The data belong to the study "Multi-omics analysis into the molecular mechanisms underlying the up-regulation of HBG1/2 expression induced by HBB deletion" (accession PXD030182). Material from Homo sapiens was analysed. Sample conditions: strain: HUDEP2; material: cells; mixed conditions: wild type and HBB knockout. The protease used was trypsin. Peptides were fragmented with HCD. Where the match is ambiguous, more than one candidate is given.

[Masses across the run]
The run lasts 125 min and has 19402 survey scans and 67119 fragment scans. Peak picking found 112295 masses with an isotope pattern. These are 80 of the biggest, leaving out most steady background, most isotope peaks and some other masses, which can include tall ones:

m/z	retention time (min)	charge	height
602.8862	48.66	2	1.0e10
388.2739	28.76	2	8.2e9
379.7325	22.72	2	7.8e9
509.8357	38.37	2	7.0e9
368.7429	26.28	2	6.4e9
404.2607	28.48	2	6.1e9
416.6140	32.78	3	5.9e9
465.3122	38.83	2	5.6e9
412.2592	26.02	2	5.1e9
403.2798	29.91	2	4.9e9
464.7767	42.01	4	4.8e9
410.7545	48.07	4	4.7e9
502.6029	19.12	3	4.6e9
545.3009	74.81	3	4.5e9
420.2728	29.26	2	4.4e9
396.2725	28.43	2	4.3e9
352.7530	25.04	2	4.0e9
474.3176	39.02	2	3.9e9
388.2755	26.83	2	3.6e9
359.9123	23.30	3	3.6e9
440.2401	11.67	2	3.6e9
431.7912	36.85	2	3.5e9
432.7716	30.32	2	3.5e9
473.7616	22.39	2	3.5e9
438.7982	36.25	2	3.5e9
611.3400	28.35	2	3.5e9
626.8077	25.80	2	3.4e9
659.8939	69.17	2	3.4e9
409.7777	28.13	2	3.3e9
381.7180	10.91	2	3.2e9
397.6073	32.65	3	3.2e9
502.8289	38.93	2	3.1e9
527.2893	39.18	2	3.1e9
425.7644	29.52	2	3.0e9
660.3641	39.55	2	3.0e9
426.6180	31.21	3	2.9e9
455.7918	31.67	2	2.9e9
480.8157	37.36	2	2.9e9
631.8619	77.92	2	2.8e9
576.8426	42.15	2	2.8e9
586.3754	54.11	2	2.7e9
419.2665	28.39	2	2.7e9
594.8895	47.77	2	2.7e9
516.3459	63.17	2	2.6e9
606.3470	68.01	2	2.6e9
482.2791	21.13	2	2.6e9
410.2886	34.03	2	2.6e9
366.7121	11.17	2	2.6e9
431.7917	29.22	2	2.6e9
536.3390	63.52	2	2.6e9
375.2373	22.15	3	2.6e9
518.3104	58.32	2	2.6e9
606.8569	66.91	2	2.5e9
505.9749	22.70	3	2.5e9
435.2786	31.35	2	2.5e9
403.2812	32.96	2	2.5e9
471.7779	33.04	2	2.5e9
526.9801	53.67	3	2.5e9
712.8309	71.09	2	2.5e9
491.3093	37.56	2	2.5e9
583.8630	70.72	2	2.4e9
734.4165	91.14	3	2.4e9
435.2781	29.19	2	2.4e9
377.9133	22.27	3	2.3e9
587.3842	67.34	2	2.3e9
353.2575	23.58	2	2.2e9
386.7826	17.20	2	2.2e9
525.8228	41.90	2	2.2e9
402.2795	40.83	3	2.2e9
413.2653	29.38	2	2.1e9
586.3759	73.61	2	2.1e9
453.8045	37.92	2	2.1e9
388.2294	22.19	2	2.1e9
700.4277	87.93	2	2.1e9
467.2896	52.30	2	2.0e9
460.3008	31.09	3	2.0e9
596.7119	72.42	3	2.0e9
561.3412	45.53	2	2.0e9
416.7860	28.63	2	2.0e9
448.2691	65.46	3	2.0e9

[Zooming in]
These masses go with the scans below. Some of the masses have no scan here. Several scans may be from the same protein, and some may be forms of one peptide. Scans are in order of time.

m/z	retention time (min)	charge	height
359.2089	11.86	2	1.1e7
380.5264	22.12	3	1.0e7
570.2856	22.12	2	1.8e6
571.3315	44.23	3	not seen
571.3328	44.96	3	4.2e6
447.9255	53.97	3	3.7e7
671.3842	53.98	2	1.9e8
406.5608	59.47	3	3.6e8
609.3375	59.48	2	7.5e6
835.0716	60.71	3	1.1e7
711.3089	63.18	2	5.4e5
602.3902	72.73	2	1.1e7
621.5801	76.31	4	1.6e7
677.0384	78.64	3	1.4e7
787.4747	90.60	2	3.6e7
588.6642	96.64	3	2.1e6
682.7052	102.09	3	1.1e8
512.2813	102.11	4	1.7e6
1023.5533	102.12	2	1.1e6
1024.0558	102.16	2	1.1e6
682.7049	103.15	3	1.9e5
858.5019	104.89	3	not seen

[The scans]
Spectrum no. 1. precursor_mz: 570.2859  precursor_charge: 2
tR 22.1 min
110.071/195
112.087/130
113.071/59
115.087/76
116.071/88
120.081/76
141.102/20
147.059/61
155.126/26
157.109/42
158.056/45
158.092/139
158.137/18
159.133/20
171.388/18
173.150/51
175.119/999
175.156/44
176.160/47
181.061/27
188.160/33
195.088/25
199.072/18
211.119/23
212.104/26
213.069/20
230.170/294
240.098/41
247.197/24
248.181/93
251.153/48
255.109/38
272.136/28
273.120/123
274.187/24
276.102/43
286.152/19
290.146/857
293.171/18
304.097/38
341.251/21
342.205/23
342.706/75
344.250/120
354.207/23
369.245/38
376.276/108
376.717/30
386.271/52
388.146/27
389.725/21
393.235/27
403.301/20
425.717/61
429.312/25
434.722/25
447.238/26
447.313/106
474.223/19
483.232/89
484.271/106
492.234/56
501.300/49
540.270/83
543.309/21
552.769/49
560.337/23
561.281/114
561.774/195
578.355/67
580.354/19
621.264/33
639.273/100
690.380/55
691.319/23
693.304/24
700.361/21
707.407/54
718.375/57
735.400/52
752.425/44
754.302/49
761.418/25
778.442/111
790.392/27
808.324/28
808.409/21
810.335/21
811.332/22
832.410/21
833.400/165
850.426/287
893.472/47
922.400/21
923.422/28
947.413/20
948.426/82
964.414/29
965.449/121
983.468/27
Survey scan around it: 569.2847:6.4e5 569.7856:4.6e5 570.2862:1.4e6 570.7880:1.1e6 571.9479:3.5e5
Ion assignments: 175.119 is y1 +R, 290.146 is y2 +D, 639.273 is y5 +SFD, 754.302 is y6 +D, 386.271 is b1 +[TMT6plex]-R, 501.300 is b2 +D, 735.400 is b4 +SF, 850.426 is b5 +D, 425.717 is b5^2, 965.449 is b6 +D, 483.232 is b6^2, 157.109 is y1-18, 158.092 is y1-17, 272.136 is y2-18, 273.120 is y2-17, 388.146 is y3-17, 621.264 is y5-18, 484.271 is b2-17, 718.375 is b4-17, 832.410 is b5-18, 833.400 is b5-17, 948.426 is b6-17, 474.223 is b6-18^2, 560.337 is a3, 707.407 is a4, 561.281 is precursor-18^2, 561.774 is precursor-17^2, 112.087 is immonium R-17, 120.081 is immonium F, 230.170 is tag ion
Candidates, best first: {"[TMT6plex]-RDSFDDR": "high, 90%"}
Source protein: Matrin-3 (MATR3, P43243)

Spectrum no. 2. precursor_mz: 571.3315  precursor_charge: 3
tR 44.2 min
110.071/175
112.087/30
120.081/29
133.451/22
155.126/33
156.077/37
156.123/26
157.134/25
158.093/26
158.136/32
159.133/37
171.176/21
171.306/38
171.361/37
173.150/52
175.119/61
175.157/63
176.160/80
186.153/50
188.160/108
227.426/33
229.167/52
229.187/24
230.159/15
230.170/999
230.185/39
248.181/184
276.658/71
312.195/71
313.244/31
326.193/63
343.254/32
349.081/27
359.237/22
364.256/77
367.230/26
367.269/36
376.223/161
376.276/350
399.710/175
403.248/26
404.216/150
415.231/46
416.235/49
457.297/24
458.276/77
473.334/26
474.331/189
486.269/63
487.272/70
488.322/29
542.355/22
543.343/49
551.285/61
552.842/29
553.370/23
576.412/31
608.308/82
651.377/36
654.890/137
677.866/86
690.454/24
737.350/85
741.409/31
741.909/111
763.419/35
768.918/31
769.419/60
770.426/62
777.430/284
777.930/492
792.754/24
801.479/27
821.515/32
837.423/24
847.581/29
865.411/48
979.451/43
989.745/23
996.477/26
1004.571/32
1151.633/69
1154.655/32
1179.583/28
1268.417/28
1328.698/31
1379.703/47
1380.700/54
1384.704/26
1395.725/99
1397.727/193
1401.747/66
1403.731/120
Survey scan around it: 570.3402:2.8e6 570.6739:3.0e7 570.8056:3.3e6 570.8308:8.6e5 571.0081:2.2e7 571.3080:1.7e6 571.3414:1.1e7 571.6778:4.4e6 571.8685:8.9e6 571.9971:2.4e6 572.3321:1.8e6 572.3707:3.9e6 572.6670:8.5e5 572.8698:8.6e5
Ion assignments: 376.276 is y1 +K[+229.1629], 367.269 is y2^2 +K[+229.1629], 847.581 is y3 +N, 488.322 is y4^2 +Q, 552.842 is y5^2 +E, 654.890 is y7^2 +FG, 404.216 is b1 +[+229.1629]-C[+71.0371], 551.285 is b2 +F, 608.308 is b3 +G, 737.350 is b4 +E, 865.411 is b5 +Q, 979.451 is b6 +N, 376.223 is a1, 120.081 is immonium F, 230.170 is tag ion
Candidates, best first: {"[+229.1629]-C[+71.0371]FGEQNK[+229.1629]K[+229.1629]": "high, 90%"}
Source protein: Aminoacyl tRNA synthase complex-interacting multifunctional protein 2 (AIMP2, Q13155)

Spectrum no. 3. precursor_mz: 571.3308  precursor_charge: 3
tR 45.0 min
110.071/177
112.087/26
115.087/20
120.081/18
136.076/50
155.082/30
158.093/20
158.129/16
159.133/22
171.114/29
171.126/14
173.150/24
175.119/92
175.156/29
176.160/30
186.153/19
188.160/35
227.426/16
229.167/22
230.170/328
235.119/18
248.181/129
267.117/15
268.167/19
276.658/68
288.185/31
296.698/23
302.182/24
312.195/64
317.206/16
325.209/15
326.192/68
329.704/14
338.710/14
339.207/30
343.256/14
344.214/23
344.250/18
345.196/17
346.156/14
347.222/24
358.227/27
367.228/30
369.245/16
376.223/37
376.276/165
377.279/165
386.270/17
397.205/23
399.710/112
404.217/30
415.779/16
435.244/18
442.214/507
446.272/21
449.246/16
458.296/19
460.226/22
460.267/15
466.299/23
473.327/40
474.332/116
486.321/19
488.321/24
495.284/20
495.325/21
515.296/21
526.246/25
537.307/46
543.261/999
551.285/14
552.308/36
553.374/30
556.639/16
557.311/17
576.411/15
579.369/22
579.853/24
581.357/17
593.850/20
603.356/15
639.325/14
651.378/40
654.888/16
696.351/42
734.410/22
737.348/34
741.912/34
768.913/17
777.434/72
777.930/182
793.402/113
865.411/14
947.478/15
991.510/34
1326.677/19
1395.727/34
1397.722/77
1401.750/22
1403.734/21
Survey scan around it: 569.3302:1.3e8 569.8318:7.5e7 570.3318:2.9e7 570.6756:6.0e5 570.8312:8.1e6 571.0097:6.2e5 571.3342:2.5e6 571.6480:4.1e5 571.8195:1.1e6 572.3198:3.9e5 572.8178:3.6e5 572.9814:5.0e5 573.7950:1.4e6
Same precursor as scan 2. Shared peaks include scan 2's b1, b2, b4, b5, y1, y4^2 and y7^2.
Ion assignments: 376.276 is y1 +K[+229.1629], 488.321 is y4^2 +QNK[+229.1629], 581.357 is y6^2 +GE, 654.888 is y7^2 +F, 404.217 is b1 +[+229.1629]-C[+71.0371], 551.285 is b2 +F, 737.348 is b4 +GE, 865.411 is b5 +Q, 415.779 is y3-17^2, 376.223 is a1, 120.081 is immonium F, 230.170 is tag ion
Candidates, best first: {"[+229.1629]-C[+71.0371]FGEQNK[+229.1629]K[+229.1629]": "high, 90%"}
Source protein: Aminoacyl tRNA synthase complex-interacting multifunctional protein 2 (AIMP2, Q13155)

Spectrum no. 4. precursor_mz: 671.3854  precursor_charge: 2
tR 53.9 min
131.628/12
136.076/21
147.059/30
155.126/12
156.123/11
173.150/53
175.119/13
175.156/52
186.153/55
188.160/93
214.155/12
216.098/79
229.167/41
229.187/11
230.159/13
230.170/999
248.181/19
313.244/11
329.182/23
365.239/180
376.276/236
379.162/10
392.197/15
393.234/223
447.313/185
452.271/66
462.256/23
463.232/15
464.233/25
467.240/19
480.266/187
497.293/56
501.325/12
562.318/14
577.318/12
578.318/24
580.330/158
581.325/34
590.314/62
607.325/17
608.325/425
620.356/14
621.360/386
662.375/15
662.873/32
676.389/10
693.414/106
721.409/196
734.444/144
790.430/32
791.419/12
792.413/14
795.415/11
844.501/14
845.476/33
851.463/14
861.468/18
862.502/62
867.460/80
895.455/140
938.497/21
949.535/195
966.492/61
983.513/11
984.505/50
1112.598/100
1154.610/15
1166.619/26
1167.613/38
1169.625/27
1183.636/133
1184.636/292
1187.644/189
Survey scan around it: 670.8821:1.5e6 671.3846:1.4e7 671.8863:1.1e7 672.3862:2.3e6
Ion assignments: 376.276 is y1 +K[+229.1629], 447.313 is y2 +A, 621.360 is y3 +C[+71.0371], 734.444 is y4 +I, 862.502 is y5 +Q, 949.535 is y6 +S, 393.234 is b1 +[+229.1629]-Y, 480.266 is b2 +S, 608.325 is b3 +Q, 721.409 is b4 +I, 895.455 is b5 +C[+71.0371], 966.492 is b6 +A, 845.476 is y5-17, 462.256 is b2-18, 590.314 is b3-18, 365.239 is a1, 452.271 is a2, 580.330 is a3, 693.414 is a4, 867.460 is a5, 938.497 is a6, 662.375 is precursor-18^2, 662.873 is precursor-17^2, 216.098 is int SQ, 329.182 is int SQI, 136.076 is immonium Y, 230.170 is tag ion
Candidates, best first: {"[+229.1629]-YSQIC[+71.0371]AK[+229.1629]": "high, 90%"}
Source protein: ATP synthase subunit epsilon-like protein, mitochondrial (ATP5F1EP2, Q5VTU8) (or a close relative)

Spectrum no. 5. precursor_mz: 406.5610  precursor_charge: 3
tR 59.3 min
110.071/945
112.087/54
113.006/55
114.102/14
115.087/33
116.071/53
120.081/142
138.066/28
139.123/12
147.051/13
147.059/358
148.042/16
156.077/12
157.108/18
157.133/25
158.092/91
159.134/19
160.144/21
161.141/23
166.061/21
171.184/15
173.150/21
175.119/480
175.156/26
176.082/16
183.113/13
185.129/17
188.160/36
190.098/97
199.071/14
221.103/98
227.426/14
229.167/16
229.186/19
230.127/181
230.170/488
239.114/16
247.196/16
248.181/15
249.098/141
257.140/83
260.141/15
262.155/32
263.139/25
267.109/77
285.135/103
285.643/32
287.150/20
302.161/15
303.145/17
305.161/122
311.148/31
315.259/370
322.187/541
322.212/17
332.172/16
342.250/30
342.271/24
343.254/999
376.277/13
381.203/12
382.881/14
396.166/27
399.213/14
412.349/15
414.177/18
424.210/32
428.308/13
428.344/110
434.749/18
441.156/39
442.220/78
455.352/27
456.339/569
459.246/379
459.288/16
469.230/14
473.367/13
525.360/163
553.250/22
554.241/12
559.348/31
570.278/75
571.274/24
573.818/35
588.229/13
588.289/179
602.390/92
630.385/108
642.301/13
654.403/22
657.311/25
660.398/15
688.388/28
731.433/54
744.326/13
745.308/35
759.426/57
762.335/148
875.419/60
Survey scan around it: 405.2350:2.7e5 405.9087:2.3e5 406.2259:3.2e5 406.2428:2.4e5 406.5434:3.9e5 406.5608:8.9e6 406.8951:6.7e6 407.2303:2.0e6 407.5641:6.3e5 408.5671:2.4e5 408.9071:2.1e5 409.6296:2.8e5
Ion assignments: 175.119 is y1 +R, 322.187 is y2 +F, 459.246 is y3 +H, 230.127 is y3^2, 588.289 is y4 +E, 762.335 is y5 +C[+71.0371], 875.419 is y6 +L, 343.254 is b1 +[+229.1629]-L, 456.339 is b2 +L, 630.385 is b3 +C[+71.0371], 759.426 is b4 +E, 157.108 is y1-18, 158.092 is y1-17, 305.161 is y2-17, 442.220 is y3-17, 570.278 is y4-18, 285.643 is y4-18^2, 744.326 is y5-18, 745.308 is y5-17, 315.259 is a1, 428.344 is a2, 602.390 is a3, 731.433 is a4, 239.114 is int EH-28, 249.098 is int EH-18, 257.140 is int HF-28, 267.109 is int EH, 285.135 is int HF, 396.166 is int EHF-18, 414.177 is int EHF, 441.156 is int C[+71.0371]EH, 554.241 is int LC[+71.0371]EH, 110.071 is immonium H, 112.087 is immonium R-17, 120.081 is immonium F, 230.170 is tag ion
Candidates, best first: {"[+229.1629]-LLC[+71.0371]EHFR": "high, 90%"}
Source protein: Aminoacyl tRNA synthase complex-interacting multifunctional protein 2 (AIMP2, Q13155)

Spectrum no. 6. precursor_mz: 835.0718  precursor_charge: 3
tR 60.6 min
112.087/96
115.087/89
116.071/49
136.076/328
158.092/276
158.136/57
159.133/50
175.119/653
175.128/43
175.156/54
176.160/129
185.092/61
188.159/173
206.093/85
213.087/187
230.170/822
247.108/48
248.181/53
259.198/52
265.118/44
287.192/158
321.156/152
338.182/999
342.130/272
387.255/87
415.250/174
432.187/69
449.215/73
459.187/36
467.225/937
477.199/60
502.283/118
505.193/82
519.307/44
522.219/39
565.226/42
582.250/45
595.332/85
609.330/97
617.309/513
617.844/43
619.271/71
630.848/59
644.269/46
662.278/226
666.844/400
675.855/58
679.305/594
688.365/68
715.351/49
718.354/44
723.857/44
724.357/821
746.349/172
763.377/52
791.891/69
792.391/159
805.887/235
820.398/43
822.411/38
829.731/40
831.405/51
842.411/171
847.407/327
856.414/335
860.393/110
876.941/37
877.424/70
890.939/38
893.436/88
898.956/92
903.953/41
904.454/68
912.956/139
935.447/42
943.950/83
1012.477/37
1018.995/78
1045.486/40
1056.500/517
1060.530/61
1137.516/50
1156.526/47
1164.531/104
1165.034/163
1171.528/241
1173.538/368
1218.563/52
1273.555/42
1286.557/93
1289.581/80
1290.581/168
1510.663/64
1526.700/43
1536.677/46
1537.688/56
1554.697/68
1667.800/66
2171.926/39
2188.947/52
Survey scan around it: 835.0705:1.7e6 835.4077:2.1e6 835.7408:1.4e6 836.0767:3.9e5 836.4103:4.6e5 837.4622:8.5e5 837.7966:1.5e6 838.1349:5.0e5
Ion assignments: 175.119 is y1 +R, 338.182 is y2 +Y, 467.225 is y3 +E, 582.250 is y4 +D, 679.305 is y5 +P, 792.391 is y6 +I, 893.436 is y7 +T, 1056.500 is y8 +Y, 1171.528 is y9 +D, 1286.557 is y10 +D, 822.411 is y11^2 +K[TMT6plex], 943.950 is y13^2 +EN, 287.192 is b1 +[TMT6plex]-G, 415.250 is b2 +Q, 502.283 is b3 +S, 617.309 is b4 +D, 746.349 is b5 +E, 860.393 is b6 +N, 609.330 is b7^2 +K[TMT6plex], 666.844 is b8^2 +D, 724.357 is b9^2 +D, 805.887 is b10^2 +Y, 856.414 is b11^2 +T, 912.956 is b12^2 +I, 1018.995 is b14^2 +PD, 158.092 is y1-17, 321.156 is y2-17, 449.215 is y3-18, 565.226 is y4-17, 662.278 is y5-17, 935.447 is y13-17^2, 715.351 is b9-18^2, 847.407 is b11-18^2, 903.953 is b12-18^2, 1156.526 is b16-17^2, 259.198 is a1, 387.255 is a2, 718.354 is a5, 185.092 is int PD-28, 213.087 is int PD, 247.108 is int YT-18, 265.118 is int YT, 342.130 is int PDE, 505.193 is int PDEY, 112.087 is immonium R-17, 136.076 is immonium Y, 230.170 is tag ion, 904.454 is b12-18^2 iso1
Candidates, best first: {"[TMT6plex]-GQSDENK[TMT6plex]DDYTIPDEYR": "very high, 99%"}
Source protein: Matrin-3 (MATR3, P43243)

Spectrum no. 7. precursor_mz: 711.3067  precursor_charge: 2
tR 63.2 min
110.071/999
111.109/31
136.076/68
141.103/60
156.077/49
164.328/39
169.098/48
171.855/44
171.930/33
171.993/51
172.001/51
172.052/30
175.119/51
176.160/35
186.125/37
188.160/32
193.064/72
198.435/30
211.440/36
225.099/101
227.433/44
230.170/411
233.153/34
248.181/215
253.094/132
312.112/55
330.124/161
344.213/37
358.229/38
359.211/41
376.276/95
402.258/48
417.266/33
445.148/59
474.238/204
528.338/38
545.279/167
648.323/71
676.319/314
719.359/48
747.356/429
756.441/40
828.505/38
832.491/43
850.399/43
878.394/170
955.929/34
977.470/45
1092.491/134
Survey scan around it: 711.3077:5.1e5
Ion assignments: 193.064 is y1 +C[+71.0371], 330.124 is y2 +H, 445.148 is y3 +D, 359.211 is b1 +[+229.1629]-E, 474.238 is b2 +D, 545.279 is b3 +A, 676.319 is b4 +M, 747.356 is b5 +A, 878.394 is b6 +M, 977.470 is b7 +V, 1092.491 is b8 +D, 312.112 is y2-18, 648.323 is a4, 719.359 is a5, 850.399 is a6, 225.099 is int DH-28, 253.094 is int DH, 110.071 is immonium H, 230.170 is tag ion
Candidates, best first: {"[+229.1629]-EDAMAMVDHC[+71.0371]": "high, 90%"}
Source protein: Matrin-3 (MATR3, P43243)

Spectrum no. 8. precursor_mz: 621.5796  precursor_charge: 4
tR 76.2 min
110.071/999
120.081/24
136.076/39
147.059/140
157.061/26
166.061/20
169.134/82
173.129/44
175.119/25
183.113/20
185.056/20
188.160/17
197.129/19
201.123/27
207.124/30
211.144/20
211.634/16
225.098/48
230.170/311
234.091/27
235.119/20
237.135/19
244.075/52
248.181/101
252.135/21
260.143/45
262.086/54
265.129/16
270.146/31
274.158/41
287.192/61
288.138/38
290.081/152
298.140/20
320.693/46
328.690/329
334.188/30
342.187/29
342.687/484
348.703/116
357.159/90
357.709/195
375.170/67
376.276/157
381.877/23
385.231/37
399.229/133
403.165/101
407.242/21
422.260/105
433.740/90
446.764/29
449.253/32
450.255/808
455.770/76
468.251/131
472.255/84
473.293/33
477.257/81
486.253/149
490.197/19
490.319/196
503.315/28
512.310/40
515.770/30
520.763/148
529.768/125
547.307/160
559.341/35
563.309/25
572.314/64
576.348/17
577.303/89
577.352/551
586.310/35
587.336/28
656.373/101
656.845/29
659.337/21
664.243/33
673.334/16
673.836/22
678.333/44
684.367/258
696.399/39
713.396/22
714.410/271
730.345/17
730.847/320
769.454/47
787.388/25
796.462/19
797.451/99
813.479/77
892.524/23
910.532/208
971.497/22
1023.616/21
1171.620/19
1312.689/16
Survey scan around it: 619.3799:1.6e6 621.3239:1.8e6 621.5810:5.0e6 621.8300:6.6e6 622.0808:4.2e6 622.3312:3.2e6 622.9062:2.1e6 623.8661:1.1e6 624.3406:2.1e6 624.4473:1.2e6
Ion assignments: 376.276 is y1 +K[+229.1629], 490.319 is y2 +N, 577.352 is y3 +S, 714.410 is y4 +H, 357.709 is y4^2, 813.479 is y5 +V, 407.242 is y5^2, 910.532 is y6 +P, 455.770 is y6^2, 1023.616 is y7 +L, 512.310 is y7^2, 1312.689 is y9 +C[+71.0371]D, 656.845 is y9^2, 713.396 is y10^2 +I, 287.192 is b1 +[+229.1629]-G, 450.255 is b2 +Y, 547.307 is b3 +P, 684.367 is b4 +H, 342.687 is b4^2, 797.451 is b5 +L, 399.229 is b5^2, 971.497 is b6 +C[+71.0371], 486.253 is b6^2, 529.768 is b7^2 +S, 1171.620 is b8 +I, 586.310 is b8^2, 673.334 is b9^2 +C[+71.0371], 730.847 is b10^2 +D, 787.388 is b11^2 +L, 473.293 is y2-17, 559.341 is y3-18, 696.399 is y4-18, 348.703 is y4-18^2, 892.524 is y6-18, 446.764 is y6-18^2, 520.763 is b7-18^2, 577.303 is b8-18^2, 422.260 is a2, 656.373 is a4, 769.454 is a5, 169.134 is int PV-28, 173.129 is int SI-28, 183.113 is int SI-18, 197.129 is int PV, 201.123 is int SI, 207.124 is int PH-28, 211.144 is int LP, 225.098 is int HS, 234.091 is int C[+71.0371]S-28, 235.119 is int PH, 237.135 is int VH, 244.075 is int C[+71.0371]S-18, 260.143 is int LC[+71.0371]-28, 262.086 is int C[+71.0371]S, 288.138 is int LC[+71.0371], 290.081 is int C[+71.0371]D, 334.188 is int PVH, 357.159 is int LC[+71.0371]S-18, 375.170 is int LC[+71.0371]S, 403.165 is int IC[+71.0371]D, 490.197 is int SIC[+71.0371]D, 110.071 is immonium H, 136.076 is immonium Y, 230.170 is tag ion, 673.836 is b9^2 iso1
Candidates, best first: {"[+229.1629]-GYPHLC[+71.0371]SIC[+71.0371]DLPVHSNK[+229.1629]": "high, 90%"}
Source protein: Matrin-3 (MATR3, P43243)

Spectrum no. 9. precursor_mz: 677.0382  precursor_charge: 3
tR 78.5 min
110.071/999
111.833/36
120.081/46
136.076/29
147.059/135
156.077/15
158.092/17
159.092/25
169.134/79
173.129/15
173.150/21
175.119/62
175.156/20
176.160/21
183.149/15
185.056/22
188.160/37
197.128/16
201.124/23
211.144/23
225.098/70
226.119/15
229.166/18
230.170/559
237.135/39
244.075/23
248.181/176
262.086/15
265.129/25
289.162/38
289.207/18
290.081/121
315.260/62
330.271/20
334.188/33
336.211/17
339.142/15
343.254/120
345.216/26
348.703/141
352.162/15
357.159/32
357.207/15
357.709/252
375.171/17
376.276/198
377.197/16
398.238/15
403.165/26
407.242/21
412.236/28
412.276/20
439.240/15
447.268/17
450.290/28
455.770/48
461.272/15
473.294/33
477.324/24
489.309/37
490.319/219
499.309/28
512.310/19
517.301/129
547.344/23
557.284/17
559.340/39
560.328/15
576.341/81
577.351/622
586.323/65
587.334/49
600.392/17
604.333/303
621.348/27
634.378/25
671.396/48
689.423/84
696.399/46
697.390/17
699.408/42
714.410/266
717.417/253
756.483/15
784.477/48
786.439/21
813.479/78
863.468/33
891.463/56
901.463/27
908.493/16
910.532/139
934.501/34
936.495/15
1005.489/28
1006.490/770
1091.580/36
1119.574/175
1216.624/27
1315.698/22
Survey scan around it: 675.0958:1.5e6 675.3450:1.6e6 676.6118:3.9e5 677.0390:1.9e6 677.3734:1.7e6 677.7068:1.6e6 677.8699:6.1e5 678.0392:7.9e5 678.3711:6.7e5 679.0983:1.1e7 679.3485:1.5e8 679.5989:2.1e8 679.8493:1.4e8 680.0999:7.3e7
Compared with scan 8, this peptide measures about 454.20 Da lighter. Shared peaks include scan 8's y3, y4, y4^2, y5, y5^2, y6, y6^2 and y7^2. Shifted by that mass: scan 8's b5 to 343.254 (b1 here), b6 to 517.301 (b2 here), b8 to 717.417 (b4 here).
Ion assignments: 376.276 is y1 +K[+229.1629], 490.319 is y2 +N, 577.351 is y3 +S, 714.410 is y4 +H, 357.709 is y4^2, 813.479 is y5 +V, 407.242 is y5^2, 910.532 is y6 +P, 455.770 is y6^2, 512.310 is y7^2 +L, 343.254 is b1 +[+229.1629]-L, 517.301 is b2 +C[+71.0371], 604.333 is b3 +S, 717.417 is b4 +I, 891.463 is b5 +C[+71.0371], 1006.490 is b6 +D, 1119.574 is b7 +L, 1216.624 is b8 +P, 1315.698 is b9 +V, 473.294 is y2-17, 559.340 is y3-18, 560.328 is y3-17, 696.399 is y4-18, 697.390 is y4-17, 348.703 is y4-18^2, 398.238 is y5-18^2, 586.323 is b3-18, 699.408 is b4-18, 315.260 is a1, 489.309 is a2, 576.341 is a3, 689.423 is a4, 863.468 is a5, 1091.580 is a7, 169.134 is int PV-28, 173.129 is int SI-28, 183.149 is int LP-28, 197.128 is int PV, 201.124 is int SI, 211.144 is int LP, 225.098 is int HS, 237.135 is int VH, 244.075 is int C[+71.0371]S-18, 262.086 is int C[+71.0371]S, 290.081 is int C[+71.0371]D, 334.188 is int PVH, 339.142 is int HSN, 357.159 is int C[+71.0371]SI-18, 375.171 is int C[+71.0371]SI, 403.165 is int IC[+71.0371]D, 110.071 is immonium H, 230.170 is tag ion
Candidates, best first: {"[+229.1629]-LC[+71.0371]SIC[+71.0371]DLPVHSNK[+229.1629]": "high, 90%"}
Source protein: Matrin-3 (MATR3, P43243)

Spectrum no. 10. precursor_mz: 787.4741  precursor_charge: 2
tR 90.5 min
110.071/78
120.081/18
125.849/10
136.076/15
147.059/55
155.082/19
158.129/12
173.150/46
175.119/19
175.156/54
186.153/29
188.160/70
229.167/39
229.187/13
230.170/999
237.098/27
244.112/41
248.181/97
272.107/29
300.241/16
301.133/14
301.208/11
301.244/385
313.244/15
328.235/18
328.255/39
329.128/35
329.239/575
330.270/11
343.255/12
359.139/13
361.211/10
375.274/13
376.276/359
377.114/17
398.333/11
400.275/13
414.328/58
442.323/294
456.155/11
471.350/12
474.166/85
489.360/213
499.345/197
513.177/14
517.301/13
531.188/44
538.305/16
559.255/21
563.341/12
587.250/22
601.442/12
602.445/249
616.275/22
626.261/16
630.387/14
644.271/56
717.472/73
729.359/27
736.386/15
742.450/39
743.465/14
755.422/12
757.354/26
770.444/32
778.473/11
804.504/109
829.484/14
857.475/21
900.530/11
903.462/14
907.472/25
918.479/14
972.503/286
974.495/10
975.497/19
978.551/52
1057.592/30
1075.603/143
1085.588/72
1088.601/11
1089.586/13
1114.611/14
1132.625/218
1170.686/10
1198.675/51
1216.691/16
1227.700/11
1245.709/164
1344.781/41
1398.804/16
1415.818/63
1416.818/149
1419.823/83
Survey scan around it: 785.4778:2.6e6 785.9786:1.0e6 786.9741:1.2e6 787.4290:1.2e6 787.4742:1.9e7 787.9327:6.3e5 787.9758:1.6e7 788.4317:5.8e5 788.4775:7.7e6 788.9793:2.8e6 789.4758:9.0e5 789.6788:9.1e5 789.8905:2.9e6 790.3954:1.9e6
Ion assignments: 376.276 is y1 +K[+229.1629], 489.360 is y2 +L, 602.445 is y3 +I, 717.472 is y4 +D, 804.504 is y5 +S, 978.551 is y6 +C[+71.0371], 1075.603 is y7 +P, 538.305 is y7^2, 1132.625 is y8 +G, 1245.709 is y9 +L, 329.239 is b1 +[+229.1629]-V, 442.323 is b2 +L, 499.345 is b3 +G, 770.444 is b5 +PC[+71.0371], 857.475 is b6 +S, 972.503 is b7 +D, 1085.588 is b8 +I, 1198.675 is b9 +L, 1057.592 is y7-18, 1114.611 is y8-18, 1227.700 is y9-18, 301.244 is a1, 414.328 is a2, 471.350 is a3, 742.450 is a5, 829.484 is a6, 778.473 is precursor-18^2, 155.082 is int GP, 244.112 is int PC[+71.0371]-28, 272.107 is int PC[+71.0371], 329.128 is int GPC[+71.0371], 359.139 is int PC[+71.0371]S, 377.114 is int C[+71.0371]SD, 474.166 is int PC[+71.0371]SD, 587.250 is int PC[+71.0371]SDI, 230.170 is tag ion
Candidates, best first: {"[+229.1629]-VLGPC[+71.0371]SDILK[+229.1629]": "high, 90%"}
Source protein: cAMP-dependent protein kinase type I-alpha regulatory subunit (PRKAR1A, P10644)

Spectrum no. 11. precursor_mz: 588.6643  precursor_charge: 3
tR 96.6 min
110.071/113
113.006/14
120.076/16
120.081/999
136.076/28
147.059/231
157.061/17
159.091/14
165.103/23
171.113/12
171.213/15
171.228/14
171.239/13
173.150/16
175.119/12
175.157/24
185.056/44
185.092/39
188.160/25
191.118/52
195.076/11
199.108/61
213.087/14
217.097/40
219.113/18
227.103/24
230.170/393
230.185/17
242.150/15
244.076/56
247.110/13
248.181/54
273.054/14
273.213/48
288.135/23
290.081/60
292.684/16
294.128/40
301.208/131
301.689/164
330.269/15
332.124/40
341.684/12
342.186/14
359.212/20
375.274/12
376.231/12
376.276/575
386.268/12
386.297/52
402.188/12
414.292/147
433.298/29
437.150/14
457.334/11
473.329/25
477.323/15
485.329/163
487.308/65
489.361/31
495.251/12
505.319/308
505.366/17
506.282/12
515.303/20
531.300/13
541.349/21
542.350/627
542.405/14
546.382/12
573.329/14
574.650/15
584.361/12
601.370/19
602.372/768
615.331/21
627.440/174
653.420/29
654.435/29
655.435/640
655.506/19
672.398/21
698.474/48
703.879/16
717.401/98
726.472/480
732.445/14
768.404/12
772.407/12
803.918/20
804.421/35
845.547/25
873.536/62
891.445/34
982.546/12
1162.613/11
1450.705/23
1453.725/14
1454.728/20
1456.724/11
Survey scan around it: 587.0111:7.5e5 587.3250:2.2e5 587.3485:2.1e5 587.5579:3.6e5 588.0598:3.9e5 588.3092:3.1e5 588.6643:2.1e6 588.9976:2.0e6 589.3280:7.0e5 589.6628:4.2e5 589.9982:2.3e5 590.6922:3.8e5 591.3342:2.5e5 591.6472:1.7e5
Ion assignments: 376.276 is y1 +K[+229.1629], 505.319 is y2 +E, 602.372 is y3 +P, 301.689 is y3^2, 717.401 is y4 +D, 891.445 is y5 +C[+71.0371], 301.208 is b1 +[+229.1629]-A, 414.292 is b2 +L, 485.329 is b3 +A, 542.350 is b4 +G, 655.435 is b5 +L, 726.472 is b6 +A, 873.536 is b7 +F, 1162.613 is b9 +C[+71.0371]D, 487.308 is y2-18, 584.361 is y3-18, 292.684 is y3-18^2, 273.213 is a1, 386.297 is a2, 457.334 is a3, 627.440 is a5, 698.474 is a6, 845.547 is a7, 171.113 is int GL, 185.092 is int DP-28, 191.118 is int AF-28, 199.108 is int PE-28, 213.087 is int DP, 219.113 is int AF, 227.103 is int PE, 242.150 is int LAG, 290.081 is int C[+71.0371]D, 437.150 is int FC[+71.0371]D, 120.081 is immonium F, 230.170 is tag ion
Candidates, best first: {"[+229.1629]-ALAGLAFC[+71.0371]DPEK[+229.1629]": "high, 90%"}
Source protein: Up-regulator of cell proliferation (URGCP, Q8TCY9)

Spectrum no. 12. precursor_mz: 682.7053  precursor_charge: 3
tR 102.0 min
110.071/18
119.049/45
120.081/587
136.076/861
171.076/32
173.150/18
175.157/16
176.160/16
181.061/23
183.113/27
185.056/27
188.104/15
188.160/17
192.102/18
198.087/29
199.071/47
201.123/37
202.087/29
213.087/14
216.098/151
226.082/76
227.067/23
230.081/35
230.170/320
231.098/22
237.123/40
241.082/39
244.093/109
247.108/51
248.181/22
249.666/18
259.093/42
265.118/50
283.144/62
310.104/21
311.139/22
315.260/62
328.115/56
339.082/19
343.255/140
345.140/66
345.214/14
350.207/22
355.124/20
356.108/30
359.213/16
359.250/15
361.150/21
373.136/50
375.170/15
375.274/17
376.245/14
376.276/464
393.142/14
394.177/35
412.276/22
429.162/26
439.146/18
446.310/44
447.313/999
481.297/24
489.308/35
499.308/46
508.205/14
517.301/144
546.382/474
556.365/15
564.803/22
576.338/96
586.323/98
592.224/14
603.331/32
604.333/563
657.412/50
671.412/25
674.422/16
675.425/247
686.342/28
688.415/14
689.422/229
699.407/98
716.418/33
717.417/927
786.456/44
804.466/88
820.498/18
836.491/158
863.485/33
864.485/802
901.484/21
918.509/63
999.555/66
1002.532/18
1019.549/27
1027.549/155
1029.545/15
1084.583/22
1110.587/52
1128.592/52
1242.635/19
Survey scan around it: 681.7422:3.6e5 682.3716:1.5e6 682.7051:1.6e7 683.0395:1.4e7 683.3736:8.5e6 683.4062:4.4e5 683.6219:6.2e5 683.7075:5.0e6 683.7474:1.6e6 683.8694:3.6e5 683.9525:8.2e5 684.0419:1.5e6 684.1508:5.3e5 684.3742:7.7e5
Ion assignments: 376.276 is y1 +K[+229.1629], 447.313 is y2 +A, 546.382 is y3 +V, 675.425 is y4 +E, 804.466 is y5 +E, 918.509 is y6 +N, 1019.549 is y7 +T, 343.255 is b1 +[+229.1629]-L, 517.301 is b2 +C[+71.0371], 604.333 is b3 +S, 717.417 is b4 +L, 864.485 is b5 +F, 1027.549 is b6 +Y, 1128.592 is b7 +T, 1242.635 is b8 +N, 359.250 is y1-17, 657.412 is y4-18, 786.456 is y5-18, 901.484 is y6-17, 1002.532 is y7-17, 586.323 is b3-18, 699.407 is b4-18, 1110.587 is b7-18, 315.260 is a1, 489.308 is a2, 576.338 is a3, 689.422 is a4, 836.491 is a5, 999.555 is a6, 183.113 is int SL-18, 188.104 is int TN-28, 198.087 is int TN-18, 201.123 is int SL, 216.098 is int TN, 226.082 is int NE-18, 231.098 is int EE-28, 237.123 is int YT-28, 241.082 is int EE-18, 244.093 is int NE, 247.108 is int YT-18, 259.093 is int EE, 265.118 is int YT, 283.144 is int FY-28, 311.139 is int FY, 345.140 is int TNE, 355.124 is int NEE-18, 373.136 is int NEE, 375.170 is int C[+71.0371]SL, 508.205 is int YTNE, 120.081 is immonium F, 136.076 is immonium Y, 230.170 is tag ion
Candidates, best first: {"[+229.1629]-LC[+71.0371]SLFYTNEEVAK[+229.1629]": "high, 90%"}
Source protein: Matrin-3 (MATR3, P43243)

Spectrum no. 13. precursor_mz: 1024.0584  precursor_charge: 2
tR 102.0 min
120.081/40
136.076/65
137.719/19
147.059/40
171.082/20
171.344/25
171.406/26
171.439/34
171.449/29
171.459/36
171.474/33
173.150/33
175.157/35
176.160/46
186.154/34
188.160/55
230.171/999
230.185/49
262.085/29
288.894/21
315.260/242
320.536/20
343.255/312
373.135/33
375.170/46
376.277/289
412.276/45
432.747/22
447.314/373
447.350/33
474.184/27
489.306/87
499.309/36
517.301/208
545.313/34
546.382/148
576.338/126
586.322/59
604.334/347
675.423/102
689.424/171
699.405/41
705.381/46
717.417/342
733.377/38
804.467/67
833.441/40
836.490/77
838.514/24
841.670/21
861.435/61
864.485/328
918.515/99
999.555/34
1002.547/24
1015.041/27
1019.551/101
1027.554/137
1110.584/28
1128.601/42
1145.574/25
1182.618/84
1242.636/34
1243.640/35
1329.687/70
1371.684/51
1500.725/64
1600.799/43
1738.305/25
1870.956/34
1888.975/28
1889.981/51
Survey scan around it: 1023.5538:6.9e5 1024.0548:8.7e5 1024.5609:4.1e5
Ion assignments: 376.277 is y1 +K[+229.1629], 447.314 is y2 +A, 546.382 is y3 +V, 675.423 is y4 +E, 804.467 is y5 +E, 918.515 is y6 +N, 1019.551 is y7 +T, 1182.618 is y8 +Y, 1329.687 is y9 +F, 343.255 is b1 +[+229.1629]-L, 517.301 is b2 +C[+71.0371], 604.334 is b3 +S, 717.417 is b4 +L, 864.485 is b5 +F, 1027.554 is b6 +Y, 1128.601 is b7 +T, 1242.636 is b8 +N, 1371.684 is b9 +E, 1500.725 is b10 +E, 586.322 is b3-18, 699.405 is b4-18, 1110.584 is b7-18, 315.260 is a1, 489.306 is a2, 576.338 is a3, 689.424 is a4, 836.490 is a5, 999.555 is a6, 1015.041 is precursor-17^2, 262.085 is int C[+71.0371]S, 373.135 is int NEE, 375.170 is int C[+71.0371]SL, 474.184 is int TNEE, 120.081 is immonium F, 136.076 is immonium Y, 230.171 is tag ion, 1243.640 is b8 iso1
Candidates, best first: {"[+229.1629]-LC[+71.0371]SLFYTNEEVAK[+229.1629] isolated at M+1": "high, 90%"}
Source protein: Matrin-3 (MATR3, P43243)

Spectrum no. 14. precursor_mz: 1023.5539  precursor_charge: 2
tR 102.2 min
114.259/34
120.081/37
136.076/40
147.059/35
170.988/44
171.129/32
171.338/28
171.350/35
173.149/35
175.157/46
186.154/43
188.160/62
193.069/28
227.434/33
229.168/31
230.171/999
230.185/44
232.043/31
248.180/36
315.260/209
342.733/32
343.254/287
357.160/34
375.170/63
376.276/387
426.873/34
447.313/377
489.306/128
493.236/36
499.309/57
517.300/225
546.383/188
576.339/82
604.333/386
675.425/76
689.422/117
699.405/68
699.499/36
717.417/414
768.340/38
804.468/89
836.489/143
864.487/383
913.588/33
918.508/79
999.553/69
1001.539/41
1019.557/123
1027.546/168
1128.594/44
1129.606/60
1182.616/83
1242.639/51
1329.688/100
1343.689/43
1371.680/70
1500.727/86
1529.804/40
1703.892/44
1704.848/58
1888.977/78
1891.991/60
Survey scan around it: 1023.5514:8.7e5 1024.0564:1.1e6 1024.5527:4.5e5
Same neutral mass as scan 12, at another charge and at about the same time. Shared peaks include scan 12's b8, y1, y2, y3, y4, y5, y6 and y7.
Ion assignments: 376.276 is y1 +K[+229.1629], 447.313 is y2 +A, 546.383 is y3 +V, 675.425 is y4 +E, 804.468 is y5 +E, 918.508 is y6 +N, 1019.557 is y7 +T, 1182.616 is y8 +Y, 1329.688 is y9 +F, 1529.804 is y11 +SL, 343.254 is b1 +[+229.1629]-L, 517.300 is b2 +C[+71.0371], 604.333 is b3 +S, 717.417 is b4 +L, 864.487 is b5 +F, 1027.546 is b6 +Y, 1128.594 is b7 +T, 1242.639 is b8 +N, 1371.680 is b9 +E, 1500.727 is b10 +E, 1001.539 is y7-18, 699.405 is b4-18, 315.260 is a1, 489.306 is a2, 576.339 is a3, 689.422 is a4, 836.489 is a5, 999.553 is a6, 1343.689 is a9, 357.160 is int C[+71.0371]SL-18, 375.170 is int C[+71.0371]SL, 120.081 is immonium F, 136.076 is immonium Y, 230.171 is tag ion, 1129.606 is b7 iso1
Candidates, best first: {"[+229.1629]-LC[+71.0371]SLFYTNEEVAK[+229.1629]": "high, 90%"}
Source protein: Matrin-3 (MATR3, P43243)

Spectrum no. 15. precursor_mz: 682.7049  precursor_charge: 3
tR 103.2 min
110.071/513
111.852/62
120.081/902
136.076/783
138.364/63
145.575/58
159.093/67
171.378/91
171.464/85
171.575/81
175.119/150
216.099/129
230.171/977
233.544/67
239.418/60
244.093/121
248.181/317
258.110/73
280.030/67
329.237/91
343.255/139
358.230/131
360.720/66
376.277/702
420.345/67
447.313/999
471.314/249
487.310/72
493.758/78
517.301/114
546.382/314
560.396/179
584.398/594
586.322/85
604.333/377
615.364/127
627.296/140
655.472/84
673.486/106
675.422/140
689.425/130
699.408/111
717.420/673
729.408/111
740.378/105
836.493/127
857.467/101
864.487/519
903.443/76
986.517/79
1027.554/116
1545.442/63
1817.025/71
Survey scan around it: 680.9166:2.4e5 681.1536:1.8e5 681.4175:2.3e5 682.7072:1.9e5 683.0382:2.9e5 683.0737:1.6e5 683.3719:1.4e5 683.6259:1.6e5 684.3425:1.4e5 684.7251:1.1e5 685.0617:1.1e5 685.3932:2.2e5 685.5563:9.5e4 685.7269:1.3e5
Same neutral mass as scan 14, at another charge. The peaks in common include scan 14's b3, b4, b5, b6, y1, y2, y3 and y4.
Ion assignments: 376.277 is y1 +K[+229.1629], 447.313 is y2 +A, 546.382 is y3 +V, 675.422 is y4 +E, 343.255 is b1 +[+229.1629]-L, 517.301 is b2 +C[+71.0371], 604.333 is b3 +S, 717.420 is b4 +L, 864.487 is b5 +F, 1027.554 is b6 +Y, 586.322 is b3-18, 699.408 is b4-18, 689.425 is a4, 836.493 is a5, 216.099 is int TN, 244.093 is int NE, 120.081 is immonium F, 136.076 is immonium Y, 230.171 is tag ion
Candidates, best first: {"[+229.1629]-LC[+71.0371]SLFYTNEEVAK[+229.1629]": "high, 90%"}
Source protein: Matrin-3 (MATR3, P43243)

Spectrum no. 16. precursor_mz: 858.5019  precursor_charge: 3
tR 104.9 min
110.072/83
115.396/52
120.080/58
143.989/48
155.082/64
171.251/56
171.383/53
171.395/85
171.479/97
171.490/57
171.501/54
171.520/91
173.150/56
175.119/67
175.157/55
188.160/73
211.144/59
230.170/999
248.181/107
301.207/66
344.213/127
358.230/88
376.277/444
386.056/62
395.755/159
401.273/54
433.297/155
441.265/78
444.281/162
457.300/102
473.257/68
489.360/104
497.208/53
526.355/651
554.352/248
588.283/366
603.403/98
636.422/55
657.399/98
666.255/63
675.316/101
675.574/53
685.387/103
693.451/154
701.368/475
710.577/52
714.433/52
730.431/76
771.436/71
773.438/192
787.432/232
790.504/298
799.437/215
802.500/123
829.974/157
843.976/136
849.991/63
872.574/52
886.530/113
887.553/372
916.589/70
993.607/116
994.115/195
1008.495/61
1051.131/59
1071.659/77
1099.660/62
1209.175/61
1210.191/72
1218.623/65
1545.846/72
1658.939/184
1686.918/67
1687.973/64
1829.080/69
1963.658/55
Ion assignments: 376.277 is y1 +K[TMT6plex], 489.360 is y2 +I, 636.422 is y3 +F, 693.451 is y4 +G, 790.504 is y5 +P, 395.755 is y5^2, 887.553 is y6 +P, 444.281 is y6^2, 993.607 is y17^2, 1051.131 is y18^2 +D, 358.230 is b1 +[TMT6plex]-Q, 473.257 is b2 +D, 588.283 is b3 +D, 675.316 is b4 +S, 787.432 is b13^2, 843.976 is b14^2 +L, 1008.495 is b7-17, 1218.623 is b9-17, 120.080 is immonium F, 230.170 is tag ion, 994.115 is y17^2 iso1
Candidates, best first: {"[TMT6plex]-QDDSPPRPIIGPALPPGFIK[TMT6plex]": "very high, 99%"}
Source protein: GPALPP motifs-containing protein 1 (GPALPP1, Q8IXQ4)

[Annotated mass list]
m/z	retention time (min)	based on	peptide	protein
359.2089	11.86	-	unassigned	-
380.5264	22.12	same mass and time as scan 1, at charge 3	[TMT6plex]-RDSFDDR	MATR3
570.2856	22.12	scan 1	[TMT6plex]-RDSFDDR	MATR3
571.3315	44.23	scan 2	[+229.1629]-C[+71.0371]FGEQNK[+229.1629]K[+229.1629]	AIMP2
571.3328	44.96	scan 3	[+229.1629]-C[+71.0371]FGEQNK[+229.1629]K[+229.1629]	AIMP2
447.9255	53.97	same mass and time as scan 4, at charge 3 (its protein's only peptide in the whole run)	[+229.1629]-YSQIC[+71.0371]AK[+229.1629]	ATP5F1EP2 (or a close relative) (rests on one peptide)
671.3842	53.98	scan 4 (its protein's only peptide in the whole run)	[+229.1629]-YSQIC[+71.0371]AK[+229.1629]	ATP5F1EP2 (or a close relative) (rests on one peptide)
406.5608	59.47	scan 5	[+229.1629]-LLC[+71.0371]EHFR	AIMP2
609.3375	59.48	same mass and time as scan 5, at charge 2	[+229.1629]-LLC[+71.0371]EHFR	AIMP2
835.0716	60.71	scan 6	[TMT6plex]-GQSDENK[TMT6plex]DDYTIPDEYR	MATR3
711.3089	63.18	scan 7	[+229.1629]-EDAMAMVDHC[+71.0371]	MATR3
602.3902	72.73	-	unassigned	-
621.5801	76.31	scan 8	[+229.1629]-GYPHLC[+71.0371]SIC[+71.0371]DLPVHSNK[+229.1629]	MATR3
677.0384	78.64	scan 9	[+229.1629]-LC[+71.0371]SIC[+71.0371]DLPVHSNK[+229.1629]	MATR3
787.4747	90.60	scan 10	[+229.1629]-VLGPC[+71.0371]SDILK[+229.1629]	PRKAR1A
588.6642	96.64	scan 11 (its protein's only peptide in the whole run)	[+229.1629]-ALAGLAFC[+71.0371]DPEK[+229.1629]	URGCP (rests on one peptide)
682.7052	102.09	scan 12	[+229.1629]-LC[+71.0371]SLFYTNEEVAK[+229.1629]	MATR3
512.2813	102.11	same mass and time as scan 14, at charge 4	[+229.1629]-LC[+71.0371]SLFYTNEEVAK[+229.1629]	MATR3
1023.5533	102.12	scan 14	[+229.1629]-LC[+71.0371]SLFYTNEEVAK[+229.1629]	MATR3
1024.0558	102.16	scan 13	[+229.1629]-LC[+71.0371]SLFYTNEEVAK[+229.1629] isolated at M+1	MATR3
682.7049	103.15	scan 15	[+229.1629]-LC[+71.0371]SLFYTNEEVAK[+229.1629]	MATR3
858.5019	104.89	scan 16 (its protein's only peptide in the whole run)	[TMT6plex]-QDDSPPRPIIGPALPPGFIK[TMT6plex]	GPALPP1 (rests on one peptide)

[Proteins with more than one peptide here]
- Scans 1, 6, 7, 8, 9, 12, 13, 14 and 15: 6 peptides of Matrin-3 (MATR3, P43243). These scans cover residues 186-192, 288-304, 543-552, 764-780 and 805-817 of its 847 residues.
- Scans 2, 3 and 5: 2 peptides of Aminoacyl tRNA synthase complex-interacting multifunctional protein 2 (AIMP2, Q13155). These scans cover residues 141-147 and 168-175 of its 320 residues.